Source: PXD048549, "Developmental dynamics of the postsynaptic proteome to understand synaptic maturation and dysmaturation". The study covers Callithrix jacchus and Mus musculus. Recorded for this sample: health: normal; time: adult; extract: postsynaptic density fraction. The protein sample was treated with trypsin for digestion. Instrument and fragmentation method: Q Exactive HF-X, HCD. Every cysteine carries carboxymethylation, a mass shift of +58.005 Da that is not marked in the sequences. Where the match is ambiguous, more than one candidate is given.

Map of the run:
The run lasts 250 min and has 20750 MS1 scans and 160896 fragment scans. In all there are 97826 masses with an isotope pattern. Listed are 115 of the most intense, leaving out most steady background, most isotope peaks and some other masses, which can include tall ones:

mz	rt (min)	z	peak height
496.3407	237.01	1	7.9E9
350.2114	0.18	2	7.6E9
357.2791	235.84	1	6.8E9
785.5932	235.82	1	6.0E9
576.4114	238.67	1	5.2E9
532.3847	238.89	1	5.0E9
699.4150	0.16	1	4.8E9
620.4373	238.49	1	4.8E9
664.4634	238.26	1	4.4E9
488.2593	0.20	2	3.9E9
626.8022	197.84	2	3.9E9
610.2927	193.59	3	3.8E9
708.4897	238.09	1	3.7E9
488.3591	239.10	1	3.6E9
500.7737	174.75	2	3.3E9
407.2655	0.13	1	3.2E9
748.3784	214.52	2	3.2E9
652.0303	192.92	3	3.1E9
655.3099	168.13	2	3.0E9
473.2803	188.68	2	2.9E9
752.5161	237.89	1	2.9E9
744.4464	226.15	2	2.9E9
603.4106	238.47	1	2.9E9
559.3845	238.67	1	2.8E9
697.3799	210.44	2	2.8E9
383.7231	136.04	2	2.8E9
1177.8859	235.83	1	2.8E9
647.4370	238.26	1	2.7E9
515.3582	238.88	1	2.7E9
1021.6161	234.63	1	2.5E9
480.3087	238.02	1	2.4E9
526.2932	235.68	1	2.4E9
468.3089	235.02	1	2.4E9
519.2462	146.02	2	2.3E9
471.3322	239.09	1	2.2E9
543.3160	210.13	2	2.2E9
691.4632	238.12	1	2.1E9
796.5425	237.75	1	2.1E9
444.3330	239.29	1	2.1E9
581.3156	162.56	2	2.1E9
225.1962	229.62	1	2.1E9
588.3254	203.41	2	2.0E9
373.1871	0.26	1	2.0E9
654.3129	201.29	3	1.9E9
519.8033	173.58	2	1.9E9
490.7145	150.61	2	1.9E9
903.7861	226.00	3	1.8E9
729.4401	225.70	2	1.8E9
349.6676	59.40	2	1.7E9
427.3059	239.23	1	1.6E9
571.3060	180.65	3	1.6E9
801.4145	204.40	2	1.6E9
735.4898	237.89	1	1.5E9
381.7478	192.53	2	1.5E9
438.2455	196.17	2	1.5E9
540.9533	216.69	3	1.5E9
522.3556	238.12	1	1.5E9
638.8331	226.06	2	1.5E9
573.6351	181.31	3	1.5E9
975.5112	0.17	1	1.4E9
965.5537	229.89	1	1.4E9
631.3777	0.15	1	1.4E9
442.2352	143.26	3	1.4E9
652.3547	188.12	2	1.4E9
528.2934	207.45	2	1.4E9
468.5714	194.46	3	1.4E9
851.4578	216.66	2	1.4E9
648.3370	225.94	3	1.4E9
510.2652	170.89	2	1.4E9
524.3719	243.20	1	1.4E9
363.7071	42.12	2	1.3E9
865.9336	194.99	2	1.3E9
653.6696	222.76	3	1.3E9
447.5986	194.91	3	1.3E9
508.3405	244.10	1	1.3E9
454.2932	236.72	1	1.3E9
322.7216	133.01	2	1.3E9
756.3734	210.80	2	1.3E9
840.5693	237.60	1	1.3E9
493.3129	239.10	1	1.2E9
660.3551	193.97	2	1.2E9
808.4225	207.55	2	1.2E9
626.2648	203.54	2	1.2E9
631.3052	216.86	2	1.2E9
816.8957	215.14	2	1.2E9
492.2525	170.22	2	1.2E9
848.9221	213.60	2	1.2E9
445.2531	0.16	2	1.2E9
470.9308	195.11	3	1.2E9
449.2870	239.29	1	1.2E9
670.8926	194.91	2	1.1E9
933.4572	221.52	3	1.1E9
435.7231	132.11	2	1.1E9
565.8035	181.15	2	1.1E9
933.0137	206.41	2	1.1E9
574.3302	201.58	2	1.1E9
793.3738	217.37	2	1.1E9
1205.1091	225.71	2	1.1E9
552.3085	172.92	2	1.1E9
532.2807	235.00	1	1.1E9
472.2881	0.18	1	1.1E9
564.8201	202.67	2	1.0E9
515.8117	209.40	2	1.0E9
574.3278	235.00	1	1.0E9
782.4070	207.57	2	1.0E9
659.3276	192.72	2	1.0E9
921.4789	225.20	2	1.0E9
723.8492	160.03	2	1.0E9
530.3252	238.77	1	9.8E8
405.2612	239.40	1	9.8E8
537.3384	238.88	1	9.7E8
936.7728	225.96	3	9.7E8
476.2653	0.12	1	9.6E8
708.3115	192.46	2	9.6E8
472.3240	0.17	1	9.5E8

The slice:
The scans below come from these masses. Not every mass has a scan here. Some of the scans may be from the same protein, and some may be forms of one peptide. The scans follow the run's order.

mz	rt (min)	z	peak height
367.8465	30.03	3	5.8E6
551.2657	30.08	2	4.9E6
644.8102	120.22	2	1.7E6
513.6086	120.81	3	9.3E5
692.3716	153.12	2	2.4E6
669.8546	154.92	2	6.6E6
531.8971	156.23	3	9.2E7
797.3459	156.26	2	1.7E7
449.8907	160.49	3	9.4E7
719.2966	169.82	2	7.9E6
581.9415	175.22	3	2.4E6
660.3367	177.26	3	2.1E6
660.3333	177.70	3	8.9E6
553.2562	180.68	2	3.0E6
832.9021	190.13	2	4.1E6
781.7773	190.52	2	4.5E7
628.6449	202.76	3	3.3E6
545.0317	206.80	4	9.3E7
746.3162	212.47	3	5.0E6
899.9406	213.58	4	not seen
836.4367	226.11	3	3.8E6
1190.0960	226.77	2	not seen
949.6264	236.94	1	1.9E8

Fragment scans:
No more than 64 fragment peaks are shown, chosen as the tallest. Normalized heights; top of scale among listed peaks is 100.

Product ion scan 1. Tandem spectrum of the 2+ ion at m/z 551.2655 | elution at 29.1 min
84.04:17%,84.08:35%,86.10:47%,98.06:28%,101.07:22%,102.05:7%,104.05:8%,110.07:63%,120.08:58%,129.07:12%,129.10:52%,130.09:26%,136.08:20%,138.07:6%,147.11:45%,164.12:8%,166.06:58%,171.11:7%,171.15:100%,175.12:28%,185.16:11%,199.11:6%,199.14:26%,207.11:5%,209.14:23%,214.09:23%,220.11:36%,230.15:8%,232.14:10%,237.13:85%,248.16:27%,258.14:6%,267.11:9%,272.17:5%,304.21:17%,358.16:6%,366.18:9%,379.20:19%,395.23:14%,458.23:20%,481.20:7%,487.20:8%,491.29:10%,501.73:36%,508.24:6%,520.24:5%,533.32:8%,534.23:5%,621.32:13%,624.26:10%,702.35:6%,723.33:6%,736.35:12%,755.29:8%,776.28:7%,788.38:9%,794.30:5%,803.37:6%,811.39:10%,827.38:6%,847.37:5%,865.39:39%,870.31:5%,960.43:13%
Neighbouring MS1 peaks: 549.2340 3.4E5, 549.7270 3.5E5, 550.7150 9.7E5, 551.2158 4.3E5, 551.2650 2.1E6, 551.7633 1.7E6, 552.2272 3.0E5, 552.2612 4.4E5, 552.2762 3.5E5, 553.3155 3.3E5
Rank 1: VHEDIEMTK (prob. 99%)
Protein: Amino acid transporter (SLC1A2, U3FC40)
Annotation:
immonium E-H2O	84.04
immonium K-NH3	84.08
immonium L/I	86.10
immonium E	102.05
immonium M	104.05
immonium H	110.07
y(1)-H2O	129.10
y(1)-NH3	130.09
y(1)	147.11
a(2)	209.14
y(2)-H2O	230.15
b(2)	237.13
y(2)	248.16
int(EDI)	358.16
b(3)	366.18
y(3)	379.20
b(4)	481.20
int(EDIE)	487.20
y(8)^2+	501.73
y(4)	508.24
y(5)	621.32
b(6)	723.33
y(6)	736.35
y(7)	865.39

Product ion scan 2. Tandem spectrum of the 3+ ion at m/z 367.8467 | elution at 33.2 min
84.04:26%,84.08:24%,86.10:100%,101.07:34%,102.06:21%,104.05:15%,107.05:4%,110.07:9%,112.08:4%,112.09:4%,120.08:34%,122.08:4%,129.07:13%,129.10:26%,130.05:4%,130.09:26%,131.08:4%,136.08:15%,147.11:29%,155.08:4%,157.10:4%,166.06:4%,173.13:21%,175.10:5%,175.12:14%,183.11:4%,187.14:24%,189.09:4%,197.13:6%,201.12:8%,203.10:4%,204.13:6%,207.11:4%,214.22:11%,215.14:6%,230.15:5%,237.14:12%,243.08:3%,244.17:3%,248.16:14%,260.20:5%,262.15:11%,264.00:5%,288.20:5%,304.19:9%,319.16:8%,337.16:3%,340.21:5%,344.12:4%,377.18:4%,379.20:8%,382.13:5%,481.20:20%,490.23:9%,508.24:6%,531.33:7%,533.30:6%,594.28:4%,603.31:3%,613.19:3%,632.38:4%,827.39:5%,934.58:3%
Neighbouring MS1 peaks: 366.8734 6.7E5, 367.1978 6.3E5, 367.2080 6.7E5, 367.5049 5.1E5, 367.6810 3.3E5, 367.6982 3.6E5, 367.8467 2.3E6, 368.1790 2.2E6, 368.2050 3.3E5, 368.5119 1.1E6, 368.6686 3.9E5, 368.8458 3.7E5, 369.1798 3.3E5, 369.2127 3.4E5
Same neutral mass as scan 1, at another charge, but 4 min later. The peaks in common include scan 1's b(2), b(4), y(1), y(2), y(3) and y(4).
Rank 1: VHEDIEMTK (prob. 99%)
Protein: Amino acid transporter (SLC1A2, U3FC40)
Annotation:
immonium E-H2O	84.04
immonium K-NH3	84.08
immonium L/I	86.10
immonium E	102.06
immonium M	104.05
immonium H	110.07
y(1)-H2O	129.10
y(1)-NH3	130.09
y(1)	147.11
y(2)-H2O	230.15
b(2)	237.14
y(2)	248.16
y(3)	379.20
int(HED)	382.13
b(4)	481.20
y(4)-H2O	490.23
y(4)	508.24
b(5)	594.28
y(5)-H2O	603.31

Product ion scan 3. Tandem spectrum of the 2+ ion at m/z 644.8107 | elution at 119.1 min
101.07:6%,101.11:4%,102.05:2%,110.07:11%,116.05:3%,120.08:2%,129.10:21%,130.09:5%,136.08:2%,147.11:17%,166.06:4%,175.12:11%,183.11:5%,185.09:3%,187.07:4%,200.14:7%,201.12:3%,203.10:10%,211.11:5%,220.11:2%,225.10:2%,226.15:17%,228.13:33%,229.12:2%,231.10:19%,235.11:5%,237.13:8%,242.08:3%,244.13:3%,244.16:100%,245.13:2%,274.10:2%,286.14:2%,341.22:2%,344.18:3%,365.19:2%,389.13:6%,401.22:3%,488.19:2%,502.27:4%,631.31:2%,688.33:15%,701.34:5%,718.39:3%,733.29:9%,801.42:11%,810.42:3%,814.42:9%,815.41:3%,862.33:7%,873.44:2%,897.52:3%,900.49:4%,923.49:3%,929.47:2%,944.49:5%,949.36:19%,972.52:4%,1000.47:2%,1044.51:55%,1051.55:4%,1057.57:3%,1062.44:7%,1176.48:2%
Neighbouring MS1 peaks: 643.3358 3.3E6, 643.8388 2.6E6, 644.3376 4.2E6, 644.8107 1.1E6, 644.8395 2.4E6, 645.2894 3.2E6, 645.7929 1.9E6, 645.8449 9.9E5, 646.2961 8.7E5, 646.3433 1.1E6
Rank 1: DSGEVLGEGAAAGR (prob. 90%)
Protein: Solute carrier family 12 member 2 (SLC12A2, A0A8I3WUF6)
Annotation:
immonium E	102.05
y(1)	175.12
b(3)-H2O	242.08
b(4)	389.13
y(9)^2+	401.22
b(5)	488.19
y(6)	502.27
y(7)	631.31
y(8)	688.33
y(9)	801.42
y(10)	900.49
Probably mixed in: INISEGNCPER/2 at m/z 645.29, with b(2) 228.13, b(3) 341.22, y(6) 733.29, y(7) 862.33, y(8) 949.36, y(9) 1062.44

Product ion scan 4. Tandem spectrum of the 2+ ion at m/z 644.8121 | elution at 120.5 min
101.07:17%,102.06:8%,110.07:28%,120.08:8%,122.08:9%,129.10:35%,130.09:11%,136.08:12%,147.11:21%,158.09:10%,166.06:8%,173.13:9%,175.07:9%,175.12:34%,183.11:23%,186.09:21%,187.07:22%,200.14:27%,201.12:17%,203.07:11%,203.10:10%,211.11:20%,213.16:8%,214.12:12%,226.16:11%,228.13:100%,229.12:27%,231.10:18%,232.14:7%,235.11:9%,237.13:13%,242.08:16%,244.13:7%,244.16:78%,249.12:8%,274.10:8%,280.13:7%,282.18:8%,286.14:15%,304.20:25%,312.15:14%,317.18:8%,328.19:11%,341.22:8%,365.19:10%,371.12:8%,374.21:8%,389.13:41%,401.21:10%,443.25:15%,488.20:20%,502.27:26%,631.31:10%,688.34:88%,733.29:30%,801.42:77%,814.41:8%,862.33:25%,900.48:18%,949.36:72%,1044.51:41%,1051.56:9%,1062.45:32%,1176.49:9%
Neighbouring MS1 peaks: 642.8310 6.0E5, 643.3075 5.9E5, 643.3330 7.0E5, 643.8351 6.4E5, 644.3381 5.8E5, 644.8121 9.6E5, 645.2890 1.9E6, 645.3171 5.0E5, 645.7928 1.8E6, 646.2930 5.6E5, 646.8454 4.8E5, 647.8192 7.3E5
The same precursor as scan 3. The peaks in common include that scan's b(5), y(1), y(6), y(7), y(8), y(9), y(9)^2+ and y(10).
Rank 1: DSGEVLGEGAAAGR (prob. 99%)
Protein: Solute carrier family 12 member 2 (SLC12A2, A0A8I3WUF6)
Annotation:
immonium E	102.06
y(1)-NH3	158.09
a(2)	175.07
y(1)	175.12
b(2)	203.07
int(AAA)	214.12
y(2)	232.14
b(3)-H2O	242.08
int(SGE)	274.10
int(GEV)	286.14
b(4)-H2O	371.12
y(4)	374.21
b(4)	389.13
y(9)^2+	401.21
b(5)	488.20
y(6)	502.27
y(7)	631.31
y(8)	688.34
y(9)	801.42
y(10)	900.48
Probably mixed in: INISEGNCPER/2 at m/z 645.29, with b(2) 228.13, b(3) 341.22, y(6) 733.29, y(7) 862.33, y(8) 949.36, y(9) 1062.45, y(10) 1176.49

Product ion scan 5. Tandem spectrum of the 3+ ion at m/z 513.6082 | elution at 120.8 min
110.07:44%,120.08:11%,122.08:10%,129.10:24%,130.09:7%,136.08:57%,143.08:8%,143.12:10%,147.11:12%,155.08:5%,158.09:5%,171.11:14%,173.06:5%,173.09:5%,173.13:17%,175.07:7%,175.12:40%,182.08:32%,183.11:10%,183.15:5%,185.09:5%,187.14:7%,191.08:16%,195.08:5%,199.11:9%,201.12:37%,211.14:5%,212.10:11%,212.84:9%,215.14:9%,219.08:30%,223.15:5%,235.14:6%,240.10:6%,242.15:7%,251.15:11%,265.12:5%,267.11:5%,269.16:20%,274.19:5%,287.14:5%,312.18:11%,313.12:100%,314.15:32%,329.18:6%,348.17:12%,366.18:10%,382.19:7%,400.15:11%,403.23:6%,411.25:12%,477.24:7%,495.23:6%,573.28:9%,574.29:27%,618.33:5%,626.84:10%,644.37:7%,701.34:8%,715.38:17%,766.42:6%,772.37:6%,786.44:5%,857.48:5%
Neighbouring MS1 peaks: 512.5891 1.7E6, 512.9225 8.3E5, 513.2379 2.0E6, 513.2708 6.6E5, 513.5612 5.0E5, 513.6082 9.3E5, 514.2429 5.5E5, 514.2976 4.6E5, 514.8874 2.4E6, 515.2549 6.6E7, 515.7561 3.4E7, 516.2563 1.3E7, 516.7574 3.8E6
Rank 1: DGLGRPLGPTPSQSR selected as M+1 (prob. 85%); or anything else (prob. 15%)
Protein: Solute carrier family 12 member 2 (SLC12A2, A0A8I3WUF6)
Annotation:
y(1)-NH3	158.09
b(2)	173.06
y(1)	175.12
y(4)	477.24
y(5)	574.29
y(12)-NH3^2+	618.33
y(12)^2+	626.84
b(8)	766.42

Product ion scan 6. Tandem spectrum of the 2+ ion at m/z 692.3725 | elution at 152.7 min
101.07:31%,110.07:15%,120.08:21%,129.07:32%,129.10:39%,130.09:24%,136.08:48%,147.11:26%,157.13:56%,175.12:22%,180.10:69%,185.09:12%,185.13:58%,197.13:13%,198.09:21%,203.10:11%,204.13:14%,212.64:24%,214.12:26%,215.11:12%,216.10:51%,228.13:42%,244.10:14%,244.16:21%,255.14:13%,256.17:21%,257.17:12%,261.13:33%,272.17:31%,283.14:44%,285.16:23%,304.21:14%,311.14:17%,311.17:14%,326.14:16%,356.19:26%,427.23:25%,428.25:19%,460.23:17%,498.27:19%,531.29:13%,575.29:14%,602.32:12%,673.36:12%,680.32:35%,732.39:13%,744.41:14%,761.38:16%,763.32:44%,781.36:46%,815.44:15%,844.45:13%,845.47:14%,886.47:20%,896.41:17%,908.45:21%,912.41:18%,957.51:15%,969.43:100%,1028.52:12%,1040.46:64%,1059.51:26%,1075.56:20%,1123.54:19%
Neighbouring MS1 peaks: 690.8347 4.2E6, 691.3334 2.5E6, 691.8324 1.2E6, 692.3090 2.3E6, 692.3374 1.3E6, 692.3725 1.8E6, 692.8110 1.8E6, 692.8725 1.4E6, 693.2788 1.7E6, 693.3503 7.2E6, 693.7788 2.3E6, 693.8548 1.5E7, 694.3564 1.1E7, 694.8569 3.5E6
Rank 1: AAAAAAAAAAAAGAGAGAK (prob. 99%)
Protein: Solute carrier family 12 member 2 (SLC12A2, A0A8I3WUF6)
Annotation:
y(1)-H2O	129.10
y(1)-NH3	130.09
y(1)	147.11
b(3)	214.12
b(4)	285.16
b(5)	356.19
b(6)	427.23
b(7)	498.27
y(7)	531.29
y(8)	602.32
y(9)	673.36
y(10)	744.41
y(11)	815.44
y(12)	886.47
y(13)	957.51
Probably mixed in: IM[+15.9949]NTFSVM[+15.9949]PSPK/2 at m/z 692.34, with y(2) 244.16, b(2) 261.13, y(4) 428.25, y(7) 761.38, y(8) 908.45, y(10) 1123.54

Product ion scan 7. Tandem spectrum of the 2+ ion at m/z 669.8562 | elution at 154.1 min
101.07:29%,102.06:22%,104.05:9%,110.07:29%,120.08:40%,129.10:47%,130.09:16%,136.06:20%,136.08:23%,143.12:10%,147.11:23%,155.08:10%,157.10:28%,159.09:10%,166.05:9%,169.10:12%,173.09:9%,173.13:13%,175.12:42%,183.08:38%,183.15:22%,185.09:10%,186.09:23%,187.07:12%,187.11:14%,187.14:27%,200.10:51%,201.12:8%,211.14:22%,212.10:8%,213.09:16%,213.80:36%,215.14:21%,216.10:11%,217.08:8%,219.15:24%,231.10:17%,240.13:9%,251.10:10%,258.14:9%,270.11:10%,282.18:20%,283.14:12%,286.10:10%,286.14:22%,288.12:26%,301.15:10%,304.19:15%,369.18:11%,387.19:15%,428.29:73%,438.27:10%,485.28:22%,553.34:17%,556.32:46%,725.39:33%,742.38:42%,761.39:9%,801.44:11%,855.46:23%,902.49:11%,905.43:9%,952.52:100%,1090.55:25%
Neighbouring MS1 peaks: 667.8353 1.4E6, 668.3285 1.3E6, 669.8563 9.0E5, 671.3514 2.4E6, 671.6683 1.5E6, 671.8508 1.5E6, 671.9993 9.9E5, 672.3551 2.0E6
Rank 1: VGETPLADAPAAAR (prob. 99%)
Protein: Solute carrier family 12 member 2 (SLC12A2, A0A8I3WUF6)
Annotation:
immonium E	102.06
a(2)	129.10
b(2)	157.10
y(1)	175.12
int(APA)	240.13
a(3)	258.14
int(GET-H2O)	270.11
int(PLA)	282.18
b(3)	286.14
int(GET)	288.12
b(4)-H2O	369.18
b(4)	387.19
y(5)	485.28
y(6)	556.32
y(8)	742.38
y(9)	855.46
y(10)	952.52

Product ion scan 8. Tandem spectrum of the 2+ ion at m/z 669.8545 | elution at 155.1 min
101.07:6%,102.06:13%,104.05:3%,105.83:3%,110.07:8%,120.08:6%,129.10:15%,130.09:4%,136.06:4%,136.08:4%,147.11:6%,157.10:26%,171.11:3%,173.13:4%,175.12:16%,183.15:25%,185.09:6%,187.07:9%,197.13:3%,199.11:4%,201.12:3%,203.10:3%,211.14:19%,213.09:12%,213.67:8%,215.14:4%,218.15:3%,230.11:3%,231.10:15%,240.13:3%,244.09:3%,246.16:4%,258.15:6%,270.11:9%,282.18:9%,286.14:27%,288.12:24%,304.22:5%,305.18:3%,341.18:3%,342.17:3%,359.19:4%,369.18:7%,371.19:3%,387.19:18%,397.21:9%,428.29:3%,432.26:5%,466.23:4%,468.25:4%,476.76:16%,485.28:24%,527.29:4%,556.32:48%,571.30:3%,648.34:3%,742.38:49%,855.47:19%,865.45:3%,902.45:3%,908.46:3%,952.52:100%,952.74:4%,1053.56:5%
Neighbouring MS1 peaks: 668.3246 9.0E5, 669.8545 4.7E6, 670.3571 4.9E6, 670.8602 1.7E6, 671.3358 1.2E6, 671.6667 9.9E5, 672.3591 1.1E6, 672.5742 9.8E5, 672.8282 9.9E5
The same precursor as scan 7. The peaks in common include that scan's b(3), b(4), y(1), y(5), y(6), y(8), y(9) and y(10).
Rank 1: VGETPLADAPAAAR (prob. 99%)
Protein: Solute carrier family 12 member 2 (SLC12A2, A0A8I3WUF6)
Annotation:
immonium E	102.06
a(2)	129.10
b(2)	157.10
int(TP-CO)	171.11
y(1)	175.12
int(PL-CO)	183.15
int(GE)	187.07
int(TP)	199.11
int(ET-CO)	203.10
int(PL)	211.14
int(ET-H2O)	213.09
int(ET)	231.10
int(APA)	240.13
y(2)	246.16
a(3)	258.15
int(GET-H2O)	270.11
int(PLA)	282.18
b(3)	286.14
int(GET)	288.12
a(4)	359.19
b(4)-H2O	369.18
int(LADA)	371.19
b(4)	387.19
int(PLAD)	397.21
b(5)-H2O	466.23
int(PLADA)	468.25
y(10)^2+	476.76
y(5)	485.28
y(11)^2+	527.29
y(6)	556.32
y(8)	742.38
y(9)	855.47
y(10)	952.52
y(11)	1053.56

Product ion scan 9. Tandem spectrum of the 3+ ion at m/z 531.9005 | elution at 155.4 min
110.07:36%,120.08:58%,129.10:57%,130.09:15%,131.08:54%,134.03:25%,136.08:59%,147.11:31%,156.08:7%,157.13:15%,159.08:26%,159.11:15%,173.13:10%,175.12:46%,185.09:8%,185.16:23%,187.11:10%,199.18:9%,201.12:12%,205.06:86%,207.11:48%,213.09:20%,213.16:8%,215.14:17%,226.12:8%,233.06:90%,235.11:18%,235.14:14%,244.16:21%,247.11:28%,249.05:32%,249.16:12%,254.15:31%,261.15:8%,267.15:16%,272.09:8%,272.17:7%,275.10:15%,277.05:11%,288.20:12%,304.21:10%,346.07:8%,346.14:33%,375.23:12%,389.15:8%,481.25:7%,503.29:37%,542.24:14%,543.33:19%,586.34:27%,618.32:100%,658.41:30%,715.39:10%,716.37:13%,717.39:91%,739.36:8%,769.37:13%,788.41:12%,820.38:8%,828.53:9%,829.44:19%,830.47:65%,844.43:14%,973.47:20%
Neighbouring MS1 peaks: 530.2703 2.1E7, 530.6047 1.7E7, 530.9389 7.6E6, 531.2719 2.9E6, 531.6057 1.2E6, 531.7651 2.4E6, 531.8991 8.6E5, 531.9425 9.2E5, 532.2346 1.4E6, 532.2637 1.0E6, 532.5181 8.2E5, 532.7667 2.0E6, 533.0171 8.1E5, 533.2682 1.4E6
Rank 1: SADCSVEEEPWKR (prob. 90%)
Protein: Amino acid transporter (SLC1A2, U3FC40)
Annotation:
a(2)	131.08
b(2)	159.08
y(1)	175.12
y(4)	586.34
y(5)	715.39
y(6)	844.43
y(7)	973.47

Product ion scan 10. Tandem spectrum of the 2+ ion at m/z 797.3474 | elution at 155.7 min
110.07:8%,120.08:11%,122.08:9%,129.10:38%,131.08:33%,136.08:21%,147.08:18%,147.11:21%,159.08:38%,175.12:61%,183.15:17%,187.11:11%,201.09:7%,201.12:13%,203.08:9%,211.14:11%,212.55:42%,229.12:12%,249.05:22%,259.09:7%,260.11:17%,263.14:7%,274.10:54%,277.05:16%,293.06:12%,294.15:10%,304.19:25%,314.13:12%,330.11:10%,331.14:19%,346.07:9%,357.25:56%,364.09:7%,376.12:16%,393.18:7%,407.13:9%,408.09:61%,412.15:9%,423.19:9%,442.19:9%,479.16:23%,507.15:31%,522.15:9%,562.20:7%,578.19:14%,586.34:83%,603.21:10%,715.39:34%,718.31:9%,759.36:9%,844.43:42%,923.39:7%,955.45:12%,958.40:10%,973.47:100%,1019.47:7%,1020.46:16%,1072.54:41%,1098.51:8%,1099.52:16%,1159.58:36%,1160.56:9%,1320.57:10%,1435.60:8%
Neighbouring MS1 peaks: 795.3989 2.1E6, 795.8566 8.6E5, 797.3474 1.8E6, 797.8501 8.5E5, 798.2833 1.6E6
The same neutral mass as scan 9, in a different charge state and at about the same time. Shared peaks include scan 9's b(2), y(1), y(4), y(5), y(6) and y(7).
Rank 1: SADCSVEEEPWKR (prob. 99%)
Protein: Amino acid transporter (SLC1A2, U3FC40)
Annotation:
a(2)	131.08
b(2)	159.08
y(1)	175.12
int(SV)	187.11
int(VE-CO)	201.12
int(VE)	229.12
int(CS)	249.05
int(EE)	259.09
b(3)	274.10
int(DC)	277.05
b(5)	522.15
y(4)	586.34
b(6)-H2O	603.21
y(5)	715.39
y(11)^2+	718.31
y(6)	844.43
y(7)-H2O	955.45
y(7)	973.47
y(8)	1072.54
y(9)	1159.58
y(10)	1320.57
y(11)	1435.60

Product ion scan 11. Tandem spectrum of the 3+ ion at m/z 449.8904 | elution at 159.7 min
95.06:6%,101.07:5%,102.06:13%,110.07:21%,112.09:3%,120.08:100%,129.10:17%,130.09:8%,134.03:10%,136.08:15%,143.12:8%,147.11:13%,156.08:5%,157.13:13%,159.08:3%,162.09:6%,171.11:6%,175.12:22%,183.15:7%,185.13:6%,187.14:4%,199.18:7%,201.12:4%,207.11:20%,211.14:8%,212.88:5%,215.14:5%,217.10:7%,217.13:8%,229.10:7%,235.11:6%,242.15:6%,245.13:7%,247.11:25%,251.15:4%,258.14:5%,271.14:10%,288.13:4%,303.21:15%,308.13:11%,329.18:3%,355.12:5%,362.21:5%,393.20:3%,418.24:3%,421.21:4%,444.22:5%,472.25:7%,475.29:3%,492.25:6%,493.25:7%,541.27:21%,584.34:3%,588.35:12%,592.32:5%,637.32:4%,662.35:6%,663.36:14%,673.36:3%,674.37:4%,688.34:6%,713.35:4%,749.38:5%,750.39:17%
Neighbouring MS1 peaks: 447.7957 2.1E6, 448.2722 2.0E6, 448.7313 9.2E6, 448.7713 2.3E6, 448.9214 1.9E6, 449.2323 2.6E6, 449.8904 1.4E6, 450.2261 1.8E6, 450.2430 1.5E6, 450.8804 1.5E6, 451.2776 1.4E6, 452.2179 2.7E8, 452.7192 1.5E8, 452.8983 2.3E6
Rank 1: CLEENLGIDKR (prob. 90%)
Protein: Amino acid transporter (SLC1A2, U3FC40)
Annotation:
immonium E	102.06
immonium R-NH3	112.09
a(1)	134.03
y(1)	175.12
a(2)	247.11
y(2)	303.21
y(3)	418.24
p-NH3^3+	444.22
y(5)	588.35

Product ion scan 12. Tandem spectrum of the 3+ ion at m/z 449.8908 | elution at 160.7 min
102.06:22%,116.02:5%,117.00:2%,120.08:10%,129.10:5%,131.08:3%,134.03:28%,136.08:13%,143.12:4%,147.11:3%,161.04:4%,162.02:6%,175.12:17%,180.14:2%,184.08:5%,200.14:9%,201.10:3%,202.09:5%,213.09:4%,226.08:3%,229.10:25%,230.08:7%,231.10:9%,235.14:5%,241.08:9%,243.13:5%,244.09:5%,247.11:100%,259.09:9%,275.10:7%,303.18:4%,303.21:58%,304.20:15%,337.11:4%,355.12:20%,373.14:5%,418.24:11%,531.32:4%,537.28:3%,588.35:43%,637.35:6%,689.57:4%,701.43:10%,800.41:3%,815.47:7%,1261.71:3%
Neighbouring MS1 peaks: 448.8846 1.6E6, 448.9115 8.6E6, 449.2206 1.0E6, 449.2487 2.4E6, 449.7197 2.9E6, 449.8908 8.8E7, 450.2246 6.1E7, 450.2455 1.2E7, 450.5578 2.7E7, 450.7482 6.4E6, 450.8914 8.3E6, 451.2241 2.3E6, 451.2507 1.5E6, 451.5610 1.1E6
Same precursor as scan 11. The peaks in common include scan 11's y(1), y(2), y(3) and y(5).
Rank 1: CLEENLGIDKR (prob. 99%)
Protein: Amino acid transporter (SLC1A2, U3FC40)
Annotation:
immonium E	102.06
a(1)	134.03
y(1)	175.12
int(EE-CO)	231.10
int(EE-H2O)	241.08
int(LE)	243.13
int(EN)	244.09
a(2)	247.11
int(EE)	259.09
b(2)	275.10
y(2)	303.21
int(EEN-H2O)	355.12
int(EEN)	373.14
y(3)	418.24
y(4)	531.32
y(9)^2+	537.28
y(5)	588.35
y(6)	701.43
y(7)	815.47

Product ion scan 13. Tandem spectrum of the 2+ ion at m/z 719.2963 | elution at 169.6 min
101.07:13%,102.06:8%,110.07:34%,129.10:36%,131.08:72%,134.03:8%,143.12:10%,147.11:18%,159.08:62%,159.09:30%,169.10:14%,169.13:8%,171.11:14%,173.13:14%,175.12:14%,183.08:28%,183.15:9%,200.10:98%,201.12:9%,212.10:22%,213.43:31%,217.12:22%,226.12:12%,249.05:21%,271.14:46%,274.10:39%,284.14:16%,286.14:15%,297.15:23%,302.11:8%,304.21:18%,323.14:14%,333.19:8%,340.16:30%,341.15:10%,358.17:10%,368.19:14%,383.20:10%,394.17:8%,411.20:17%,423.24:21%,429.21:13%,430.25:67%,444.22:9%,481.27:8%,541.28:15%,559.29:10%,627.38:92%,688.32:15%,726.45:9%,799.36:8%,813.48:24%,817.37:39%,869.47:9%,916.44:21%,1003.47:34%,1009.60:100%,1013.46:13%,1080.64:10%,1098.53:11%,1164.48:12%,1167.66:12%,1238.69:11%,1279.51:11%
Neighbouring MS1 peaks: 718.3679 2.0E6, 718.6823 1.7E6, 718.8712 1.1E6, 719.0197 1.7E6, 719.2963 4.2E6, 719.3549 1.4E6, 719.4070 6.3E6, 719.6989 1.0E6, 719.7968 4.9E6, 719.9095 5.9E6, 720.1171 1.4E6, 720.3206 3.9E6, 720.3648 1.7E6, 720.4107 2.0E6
Against scan 9, the neutral mass is about 156.10 Da lighter. The peaks in common include scan 9's b(2). Shifted by that mass: scan 9's y(4) to 430.25 (y(3) here), y(5) to 559.29 (y(4) here), y(6) to 688.32 (y(5) here), y(7) to 817.37 (y(6) here).
Rank 1: SADCSVEEEPWK (prob. 99%)
Protein: Amino acid transporter (SLC1A2, U3FC40)
Annotation:
immonium E	102.06
y(1)-H2O	129.10
a(2)	131.08
y(1)	147.11
b(2)	159.08
immonium W	159.09
b(3)	274.10
y(2)	333.19
y(3)	430.25
y(4)-H2O	541.28
y(4)	559.29
y(5)	688.32
y(6)-H2O	799.36
y(6)	817.37
y(7)	916.44
y(8)	1003.47
y(9)	1164.48
y(10)	1279.51
Probably mixed in: AQASAPVSVPAQALK/2 at m/z 719.41, with b(2) 200.10, b(3) 271.14, b(4) 358.17, b(5) 429.21, y(6) 627.38, y(7) 726.45, y(8) 813.48, y(10) 1009.60, y(11) 1080.64, y(12) 1167.66

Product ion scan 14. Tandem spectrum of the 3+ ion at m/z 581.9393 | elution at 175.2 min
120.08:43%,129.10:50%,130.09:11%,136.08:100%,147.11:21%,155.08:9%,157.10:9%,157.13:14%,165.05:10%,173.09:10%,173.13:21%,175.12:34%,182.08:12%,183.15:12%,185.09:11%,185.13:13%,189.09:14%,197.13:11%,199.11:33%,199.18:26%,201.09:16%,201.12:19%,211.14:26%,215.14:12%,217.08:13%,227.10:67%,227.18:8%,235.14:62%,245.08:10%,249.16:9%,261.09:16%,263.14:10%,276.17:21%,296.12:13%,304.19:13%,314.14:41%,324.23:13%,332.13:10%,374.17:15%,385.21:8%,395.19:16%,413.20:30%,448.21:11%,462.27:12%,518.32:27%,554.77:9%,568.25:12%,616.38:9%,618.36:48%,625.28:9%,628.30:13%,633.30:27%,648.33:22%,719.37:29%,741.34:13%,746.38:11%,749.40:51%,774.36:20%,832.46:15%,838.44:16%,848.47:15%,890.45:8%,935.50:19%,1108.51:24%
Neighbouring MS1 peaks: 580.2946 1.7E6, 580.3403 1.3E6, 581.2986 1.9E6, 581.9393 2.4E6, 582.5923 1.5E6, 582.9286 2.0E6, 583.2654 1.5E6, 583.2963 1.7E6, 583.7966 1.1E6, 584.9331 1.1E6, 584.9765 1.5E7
Rank 1: YVPEFPEKEYEGEK (prob. 65%); or anything else (prob. 35%)
Protein: Serine beta-lactamase-like protein LACTB, mitochondrial (Lactb, Q9EP89, Mus musculus), if the peptide is right
Annotation:
immonium F	120.08
y(1)-H2O	129.10
y(1)-NH3	130.09
immonium Y	136.08
y(1)	147.11
a(2)	235.14
b(2)	263.14
int(PEF)	374.17
y(9)^2+	554.77
y(5)	625.28
y(10)^2+	628.30
b(10)-NH3^2+	633.30
y(12)^2+	741.34
y(9)	1108.51

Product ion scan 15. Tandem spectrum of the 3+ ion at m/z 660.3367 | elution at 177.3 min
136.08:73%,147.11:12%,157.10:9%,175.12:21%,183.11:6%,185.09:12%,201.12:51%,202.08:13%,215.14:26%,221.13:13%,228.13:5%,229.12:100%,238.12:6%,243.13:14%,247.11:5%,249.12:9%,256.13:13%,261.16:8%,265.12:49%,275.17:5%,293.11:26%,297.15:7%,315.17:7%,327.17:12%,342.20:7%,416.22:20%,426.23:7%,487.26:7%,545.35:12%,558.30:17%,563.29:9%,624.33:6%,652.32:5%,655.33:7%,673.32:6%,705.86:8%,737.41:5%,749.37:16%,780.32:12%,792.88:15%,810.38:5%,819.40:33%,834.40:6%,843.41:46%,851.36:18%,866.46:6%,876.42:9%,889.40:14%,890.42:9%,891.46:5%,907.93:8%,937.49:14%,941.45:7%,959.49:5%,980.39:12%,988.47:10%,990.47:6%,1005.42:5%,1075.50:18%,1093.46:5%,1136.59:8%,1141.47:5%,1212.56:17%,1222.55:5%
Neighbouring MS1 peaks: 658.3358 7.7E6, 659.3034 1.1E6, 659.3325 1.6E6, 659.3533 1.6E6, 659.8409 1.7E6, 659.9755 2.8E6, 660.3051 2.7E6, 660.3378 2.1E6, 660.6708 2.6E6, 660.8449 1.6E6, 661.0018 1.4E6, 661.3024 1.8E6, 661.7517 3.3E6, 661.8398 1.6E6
Rank 1: VELPGTAVHSVSEDAAPGSR (prob. 90%)
Protein: Solute carrier family 12 member 2 (SLC12A2, A0A8I3WUF6)
Annotation:
y(1)	175.12
a(2)	201.12
b(2)	229.12
int(PGT-H2O)	238.12
int(PGT)	256.13
int(AAPG)	297.15
int(PGTA)	327.17
b(3)	342.20
y(4)	416.22
int(PGTAV)	426.23
y(5)	487.26
y(6)	558.30
int(PGTAVH)	563.29
y(7)	673.32
y(17)-H2O^2+	810.38
y(17)^2+	819.40
y(9)	889.40
y(10)	988.47
y(11)	1075.50
y(12)	1212.56

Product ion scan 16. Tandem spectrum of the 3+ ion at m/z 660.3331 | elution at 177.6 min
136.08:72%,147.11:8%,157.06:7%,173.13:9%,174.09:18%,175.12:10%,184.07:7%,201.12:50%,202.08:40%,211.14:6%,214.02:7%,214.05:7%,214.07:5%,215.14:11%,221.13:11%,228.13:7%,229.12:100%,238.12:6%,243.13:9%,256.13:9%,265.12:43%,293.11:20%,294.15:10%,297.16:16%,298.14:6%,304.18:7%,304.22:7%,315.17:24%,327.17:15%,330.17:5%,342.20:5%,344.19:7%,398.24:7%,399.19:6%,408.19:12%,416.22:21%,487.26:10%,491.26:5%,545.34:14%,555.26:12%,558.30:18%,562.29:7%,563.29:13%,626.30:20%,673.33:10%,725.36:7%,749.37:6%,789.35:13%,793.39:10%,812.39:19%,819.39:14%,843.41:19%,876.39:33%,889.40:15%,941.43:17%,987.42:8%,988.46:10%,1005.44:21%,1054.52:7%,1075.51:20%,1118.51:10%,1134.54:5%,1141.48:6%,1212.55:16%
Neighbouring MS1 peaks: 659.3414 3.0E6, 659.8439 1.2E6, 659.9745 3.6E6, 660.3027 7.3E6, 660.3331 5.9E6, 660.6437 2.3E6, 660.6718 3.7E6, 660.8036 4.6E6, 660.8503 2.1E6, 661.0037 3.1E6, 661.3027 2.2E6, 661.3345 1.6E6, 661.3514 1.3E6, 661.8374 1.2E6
The same precursor as scan 15 and at about the same time. The peaks in common include scan 15's y(5), y(6), y(7), y(9), y(10), y(11), y(12) and y(17)^2+.
Rank 1: VELPGTAVHSVSEDAAPGSR (prob. 99%)
Protein: Solute carrier family 12 member 2 (SLC12A2, A0A8I3WUF6)
Annotation:
y(1)	175.12
a(2)	201.12
b(2)	229.12
int(PGT-H2O)	238.12
int(PGT)	256.13
int(AAPG)	297.16
int(PGTA)	327.17
b(3)	342.20
y(4)-NH3	399.19
y(4)	416.22
y(5)	487.26
y(6)	558.30
int(PGTAVH)	563.29
y(7)	673.33
y(17)^2+	819.39
y(9)	889.40
y(10)	988.46
y(11)	1075.51
y(12)	1212.55
Probably mixed in: NSLESYAFNM[+15.9949]K/2 at m/z 660.30, with y(1) 147.11, b(2) 202.08, y(2) 294.15, b(3) 315.17, y(3) 408.19, y(4) 555.26, y(5) 626.30, y(6) 789.35, y(7) 876.39, y(8) 1005.44, y(9) 1118.51

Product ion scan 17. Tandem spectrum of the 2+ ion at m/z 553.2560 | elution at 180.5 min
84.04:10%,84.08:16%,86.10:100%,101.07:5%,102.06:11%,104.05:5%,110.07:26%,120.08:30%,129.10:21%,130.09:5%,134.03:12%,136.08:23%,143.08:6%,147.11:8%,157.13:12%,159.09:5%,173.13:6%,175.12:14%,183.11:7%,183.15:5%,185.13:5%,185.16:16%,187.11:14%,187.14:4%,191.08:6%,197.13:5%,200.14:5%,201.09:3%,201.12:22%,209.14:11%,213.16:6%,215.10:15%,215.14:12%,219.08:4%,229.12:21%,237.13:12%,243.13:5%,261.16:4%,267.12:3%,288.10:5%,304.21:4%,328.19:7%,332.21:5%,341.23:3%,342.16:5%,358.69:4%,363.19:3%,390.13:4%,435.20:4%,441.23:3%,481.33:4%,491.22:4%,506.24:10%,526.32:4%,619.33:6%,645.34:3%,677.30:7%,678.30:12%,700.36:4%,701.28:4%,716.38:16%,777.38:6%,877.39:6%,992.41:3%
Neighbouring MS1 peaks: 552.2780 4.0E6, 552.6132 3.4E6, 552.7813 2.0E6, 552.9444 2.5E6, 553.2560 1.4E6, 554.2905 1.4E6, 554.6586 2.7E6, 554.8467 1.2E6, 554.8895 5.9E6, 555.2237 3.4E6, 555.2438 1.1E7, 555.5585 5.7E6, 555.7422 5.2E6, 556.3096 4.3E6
Rank 1: LDCPLAMER (prob. 99%)
Protein: Vacuolar protein sorting-associated protein 28 homolog (VPS28, U3EM13)
Annotation:
immonium E-H2O	84.04
immonium L/I	86.10
immonium E	102.06
immonium M	104.05
y(1)	175.12
a(2)	201.12
b(2)	229.12
y(6)^2+	358.69
b(3)	390.13
y(3)	435.20
y(4)	506.24
y(5)	619.33
y(6)	716.38
y(7)	877.39
y(8)	992.41

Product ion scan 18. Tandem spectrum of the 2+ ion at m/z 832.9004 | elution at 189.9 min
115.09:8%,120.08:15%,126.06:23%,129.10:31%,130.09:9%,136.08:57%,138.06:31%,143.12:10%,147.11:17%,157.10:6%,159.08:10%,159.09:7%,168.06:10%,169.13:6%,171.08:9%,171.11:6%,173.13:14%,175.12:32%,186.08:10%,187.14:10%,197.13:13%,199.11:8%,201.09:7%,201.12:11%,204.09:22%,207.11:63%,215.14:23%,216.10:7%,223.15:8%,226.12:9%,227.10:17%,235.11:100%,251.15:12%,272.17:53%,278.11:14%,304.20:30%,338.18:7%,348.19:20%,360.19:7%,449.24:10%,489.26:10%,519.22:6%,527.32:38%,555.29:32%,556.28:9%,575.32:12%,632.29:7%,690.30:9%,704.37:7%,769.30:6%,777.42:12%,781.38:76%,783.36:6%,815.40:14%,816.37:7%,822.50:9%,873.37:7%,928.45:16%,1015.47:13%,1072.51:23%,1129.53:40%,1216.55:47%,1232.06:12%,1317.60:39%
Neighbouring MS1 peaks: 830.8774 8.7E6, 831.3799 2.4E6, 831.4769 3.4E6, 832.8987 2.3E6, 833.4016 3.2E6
Rank 1: AYLTSGGSFPEGPEPR (prob. 99%)
Protein: ARVCF delta catenin family member (ARVCF, A0A5F4WKR1)
Annotation:
immonium F	120.08
immonium Y	136.08
y(1)	175.12
int(LT-CO)	187.14
int(LT-H2O)	197.13
int(PE-CO)	199.11
a(2)	207.11
int(LT)	215.14
int(PE)	227.10
b(2)	235.11
y(2)	272.17
b(3)	348.19
b(4)	449.24
y(5)	555.29
y(7)	781.38
y(8)	928.45
y(9)	1015.47
y(10)	1072.51
y(11)	1129.53
y(12)	1216.55
y(13)	1317.60

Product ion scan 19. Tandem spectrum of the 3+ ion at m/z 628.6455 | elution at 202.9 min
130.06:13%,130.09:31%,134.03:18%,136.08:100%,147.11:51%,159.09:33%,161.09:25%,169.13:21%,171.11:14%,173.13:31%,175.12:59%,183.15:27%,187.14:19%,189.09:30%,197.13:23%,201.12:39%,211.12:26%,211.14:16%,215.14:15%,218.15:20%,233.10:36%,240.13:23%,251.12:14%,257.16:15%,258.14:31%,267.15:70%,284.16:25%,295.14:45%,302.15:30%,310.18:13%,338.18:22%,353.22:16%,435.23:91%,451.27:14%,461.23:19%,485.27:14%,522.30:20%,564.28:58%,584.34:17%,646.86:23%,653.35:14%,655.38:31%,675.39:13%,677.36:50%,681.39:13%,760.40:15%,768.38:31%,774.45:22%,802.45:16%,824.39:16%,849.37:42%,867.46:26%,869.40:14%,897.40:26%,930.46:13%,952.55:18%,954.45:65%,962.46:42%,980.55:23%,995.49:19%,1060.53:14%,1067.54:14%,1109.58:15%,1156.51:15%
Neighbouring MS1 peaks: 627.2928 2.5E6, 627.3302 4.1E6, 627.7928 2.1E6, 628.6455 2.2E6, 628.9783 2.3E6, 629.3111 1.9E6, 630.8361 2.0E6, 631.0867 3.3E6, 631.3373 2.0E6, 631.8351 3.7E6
Rank 1: KENIVAFEEM[+15.9949]IEPYR (prob. 99%)
Protein: Solute carrier family 12 member 2 (SLC12A2, A0A8I3WUF6)
Annotation:
immonium Y	136.08
y(1)	175.12
b(2)-H2O	240.13
b(2)	258.14
b(5)-NH3^2+	284.16
y(2)	338.18
y(3)	435.23
b(4)	485.27
y(4)	564.28
b(5)	584.34
b(6)	655.38
y(5)	677.36
a(7)	774.45
b(7)	802.45
y(6)	824.39
y(14)-H2O^2+	869.40
b(9)	1060.53

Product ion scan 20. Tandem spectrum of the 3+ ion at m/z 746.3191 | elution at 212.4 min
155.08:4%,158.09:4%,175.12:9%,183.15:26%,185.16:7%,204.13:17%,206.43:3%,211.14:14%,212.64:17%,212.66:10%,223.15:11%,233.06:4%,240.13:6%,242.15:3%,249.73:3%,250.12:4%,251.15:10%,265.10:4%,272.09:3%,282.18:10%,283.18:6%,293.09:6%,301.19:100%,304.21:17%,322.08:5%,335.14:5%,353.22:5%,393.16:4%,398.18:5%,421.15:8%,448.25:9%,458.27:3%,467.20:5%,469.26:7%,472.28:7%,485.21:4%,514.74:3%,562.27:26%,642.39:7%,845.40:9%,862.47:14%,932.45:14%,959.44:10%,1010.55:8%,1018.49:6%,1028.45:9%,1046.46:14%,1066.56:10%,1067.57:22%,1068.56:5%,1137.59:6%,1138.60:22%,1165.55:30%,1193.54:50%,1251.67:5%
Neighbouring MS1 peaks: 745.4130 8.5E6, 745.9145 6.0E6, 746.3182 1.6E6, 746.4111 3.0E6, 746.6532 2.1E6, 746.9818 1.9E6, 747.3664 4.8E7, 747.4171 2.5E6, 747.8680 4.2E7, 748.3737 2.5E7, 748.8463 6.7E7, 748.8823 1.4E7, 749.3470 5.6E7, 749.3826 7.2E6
Rank 1: none found

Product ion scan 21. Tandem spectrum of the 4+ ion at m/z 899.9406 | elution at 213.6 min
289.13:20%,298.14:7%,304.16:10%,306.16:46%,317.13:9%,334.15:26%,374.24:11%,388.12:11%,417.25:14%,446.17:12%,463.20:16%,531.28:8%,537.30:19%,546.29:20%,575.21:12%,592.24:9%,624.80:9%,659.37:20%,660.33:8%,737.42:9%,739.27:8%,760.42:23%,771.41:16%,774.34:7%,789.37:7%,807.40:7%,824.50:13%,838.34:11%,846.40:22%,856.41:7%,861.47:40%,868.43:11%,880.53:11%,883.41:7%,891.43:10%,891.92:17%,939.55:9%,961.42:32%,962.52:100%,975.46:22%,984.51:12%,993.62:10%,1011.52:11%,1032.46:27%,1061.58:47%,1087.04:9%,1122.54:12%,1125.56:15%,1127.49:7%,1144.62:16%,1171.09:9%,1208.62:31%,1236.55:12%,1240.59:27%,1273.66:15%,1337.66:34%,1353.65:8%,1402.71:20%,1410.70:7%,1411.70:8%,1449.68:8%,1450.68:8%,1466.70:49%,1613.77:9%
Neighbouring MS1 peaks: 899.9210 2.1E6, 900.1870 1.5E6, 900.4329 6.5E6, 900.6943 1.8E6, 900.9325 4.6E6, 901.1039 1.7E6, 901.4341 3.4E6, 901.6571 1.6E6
Rank 1: LLRPSLAELHDELEKEPFEDGFANGEESTPAR (prob. 60%); or anything else (prob. 40%)
Protein: Solute carrier family 12 member 2 (SLC12A2, A0A8I3WUF6), if the peptide is right
Annotation:
y(5)	531.28
y(6)	660.33
y(7)	789.37
y(8)	846.40
b(8)	880.53
b(9)	993.62
Probably mixed in: WFEEM[+15.9949]VTTTLELER/2 at m/z 900.44, with y(2) 304.16, b(2) 334.15, y(3) 417.25, b(3) 463.20, y(4) 546.29, b(4) 592.24, y(5) 659.37, b(5) 739.27, y(6) 760.42, b(6) 838.34, y(7) 861.47, y(8) 962.52, y(9) 1061.58, y(10) 1208.62, y(11) 1337.66, y(12) 1466.70, y(13) 1613.77

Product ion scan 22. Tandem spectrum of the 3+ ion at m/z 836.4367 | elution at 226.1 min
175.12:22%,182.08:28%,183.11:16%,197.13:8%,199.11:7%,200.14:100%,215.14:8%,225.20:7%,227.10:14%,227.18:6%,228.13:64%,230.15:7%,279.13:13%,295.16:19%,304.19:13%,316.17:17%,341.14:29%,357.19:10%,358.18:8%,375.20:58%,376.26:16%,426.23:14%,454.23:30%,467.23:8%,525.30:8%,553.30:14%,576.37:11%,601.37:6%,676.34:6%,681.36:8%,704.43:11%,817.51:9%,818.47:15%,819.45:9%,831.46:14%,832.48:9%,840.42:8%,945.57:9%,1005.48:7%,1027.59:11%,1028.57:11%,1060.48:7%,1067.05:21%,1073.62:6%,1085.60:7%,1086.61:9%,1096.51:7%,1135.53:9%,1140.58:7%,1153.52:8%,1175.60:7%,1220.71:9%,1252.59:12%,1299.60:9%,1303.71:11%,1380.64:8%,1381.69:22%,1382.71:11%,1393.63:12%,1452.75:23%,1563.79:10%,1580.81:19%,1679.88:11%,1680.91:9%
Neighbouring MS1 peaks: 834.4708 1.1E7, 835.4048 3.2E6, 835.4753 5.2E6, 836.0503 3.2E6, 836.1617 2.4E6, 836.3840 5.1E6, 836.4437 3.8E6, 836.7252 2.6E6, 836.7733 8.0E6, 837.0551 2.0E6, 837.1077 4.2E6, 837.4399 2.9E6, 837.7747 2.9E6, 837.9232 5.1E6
Rank 1: NLFPENLVQACFQQIQTVTKK (prob. 99%)
Protein: Amino acid transporter (SLC1A2, U3FC40)
Annotation:
int(PE-CO)	199.11
a(2)	200.14
int(PE)	227.10
b(2)	228.13
int(TK)	230.15
int(PEN)	341.14
b(3)-H2O	357.19
b(3)-NH3	358.18
b(3)	375.20
y(3)	376.26
int(PENL)	454.23
int(PENLV)	553.30
y(5)	576.37
int(PENLVQ)	681.36
y(6)	704.43
y(7)	817.51
y(8)	945.57
y(18)^2+	1067.05
y(9)	1073.62
y(19)^2+	1140.58
y(10)	1220.71
y(12)	1452.75
y(13)-NH3	1563.79
y(13)	1580.81
y(14)	1679.88

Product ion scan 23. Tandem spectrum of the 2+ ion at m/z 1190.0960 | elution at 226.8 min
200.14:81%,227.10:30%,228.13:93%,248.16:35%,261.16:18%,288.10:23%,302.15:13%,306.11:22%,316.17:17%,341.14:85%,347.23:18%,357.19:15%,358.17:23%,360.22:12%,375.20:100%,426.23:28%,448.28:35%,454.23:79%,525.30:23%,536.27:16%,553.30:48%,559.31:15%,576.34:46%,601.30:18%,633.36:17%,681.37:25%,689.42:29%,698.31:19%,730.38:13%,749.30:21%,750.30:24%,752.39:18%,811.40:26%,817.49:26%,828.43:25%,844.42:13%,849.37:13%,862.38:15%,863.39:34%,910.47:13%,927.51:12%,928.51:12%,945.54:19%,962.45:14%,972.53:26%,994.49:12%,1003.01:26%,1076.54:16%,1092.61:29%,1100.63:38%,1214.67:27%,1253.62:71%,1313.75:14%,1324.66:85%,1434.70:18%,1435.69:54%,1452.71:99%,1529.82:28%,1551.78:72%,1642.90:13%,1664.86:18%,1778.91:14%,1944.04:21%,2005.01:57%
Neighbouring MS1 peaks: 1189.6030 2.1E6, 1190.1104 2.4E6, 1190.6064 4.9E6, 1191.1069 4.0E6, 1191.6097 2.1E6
Relative to scan 22, the neutral mass is about 128.11 Da lighter. Recurring here: scan 22's b(2) and b(3). Moved by the same mass: scan 22's y(7) to 689.42 (y(6) here), y(10) to 1092.61 (y(9) here), y(12) to 1324.66 (y(11) here), y(13) to 1452.71 (y(12) here), y(14) to 1551.78 (y(13) here).
Rank 1: NLFPENLVQACFQQIQTVTK (prob. 90%)
Protein: Amino acid transporter (SLC1A2, U3FC40)
Annotation:
a(2)	200.14
int(PE)	227.10
b(2)	228.13
y(2)	248.16
int(PEN)	341.14
y(3)	347.23
b(3)-H2O	357.19
b(3)-NH3	358.17
b(3)	375.20
y(4)	448.28
int(PENL)	454.23
int(PENLV)	553.30
y(5)-NH3	559.31
y(5)	576.34
b(5)	601.30
y(6)	689.42
b(6)-NH3	698.31
b(7)-NH3	811.40
b(7)	828.43
b(8)-NH3	910.47
y(8)-NH3	928.51
y(8)	945.54
y(17)-NH3^2+	994.49
y(17)^2+	1003.01
y(18)^2+	1076.54
y(9)	1092.61
y(10)	1253.62
y(11)	1324.66
y(12)-H2O	1434.70
y(12)-NH3	1435.69
y(12)	1452.71
y(13)	1551.78
y(14)	1664.86
y(15)	1778.91
y(17)	2005.01

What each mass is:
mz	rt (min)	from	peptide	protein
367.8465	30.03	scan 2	VHEDIEMTK	SLC1A2
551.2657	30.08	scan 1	VHEDIEMTK	SLC1A2
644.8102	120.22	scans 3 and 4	DSGEVLGEGAAAGR	SLC12A2
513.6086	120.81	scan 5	DGLGRPLGPTPSQSR selected as M+1	SLC12A2
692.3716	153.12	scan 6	AAAAAAAAAAAAGAGAGAK	SLC12A2
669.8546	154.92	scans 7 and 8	VGETPLADAPAAAR	SLC12A2
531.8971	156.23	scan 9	SADCSVEEEPWKR	SLC1A2
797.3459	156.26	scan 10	SADCSVEEEPWKR	SLC1A2
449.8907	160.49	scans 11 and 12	CLEENLGIDKR	SLC1A2
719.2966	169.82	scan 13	SADCSVEEEPWK	SLC1A2
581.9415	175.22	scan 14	YVPEFPEKEYEGEK (uncertain)	Lactb, if the peptide is right
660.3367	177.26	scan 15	VELPGTAVHSVSEDAAPGSR	SLC12A2
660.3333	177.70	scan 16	VELPGTAVHSVSEDAAPGSR	SLC12A2
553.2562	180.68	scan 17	LDCPLAMER	VPS28
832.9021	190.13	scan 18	AYLTSGGSFPEGPEPR	ARVCF
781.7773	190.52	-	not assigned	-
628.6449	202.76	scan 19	KENIVAFEEM[+15.9949]IEPYR	SLC12A2
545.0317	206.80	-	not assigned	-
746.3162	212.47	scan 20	not assigned	-
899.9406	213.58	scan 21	LLRPSLAELHDELEKEPFEDGFANGEESTPAR (uncertain)	SLC12A2, if the peptide is right
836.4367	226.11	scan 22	NLFPENLVQACFQQIQTVTKK	SLC1A2
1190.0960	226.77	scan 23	NLFPENLVQACFQQIQTVTK	SLC1A2
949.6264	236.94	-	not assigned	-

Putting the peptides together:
- Scans 1, 2, 9, 10, 11, 12, 13, 22 and 23: 6 peptides of Amino acid transporter (SLC1A2, U3FC40). These scans cover residues 174-194, 374-384, 510-518 and 560-572 of its 574 residues.
- Scans 3, 4, 5, 6, 7, 8, 15, 16 and 19: 6 peptides of Solute carrier family 12 member 2 (SLC12A2, A0A8I3WUF6). These scans cover residues 18-80, 93-111 and 1137-1151 of its 1251 residues. Scan 21 may belong here too.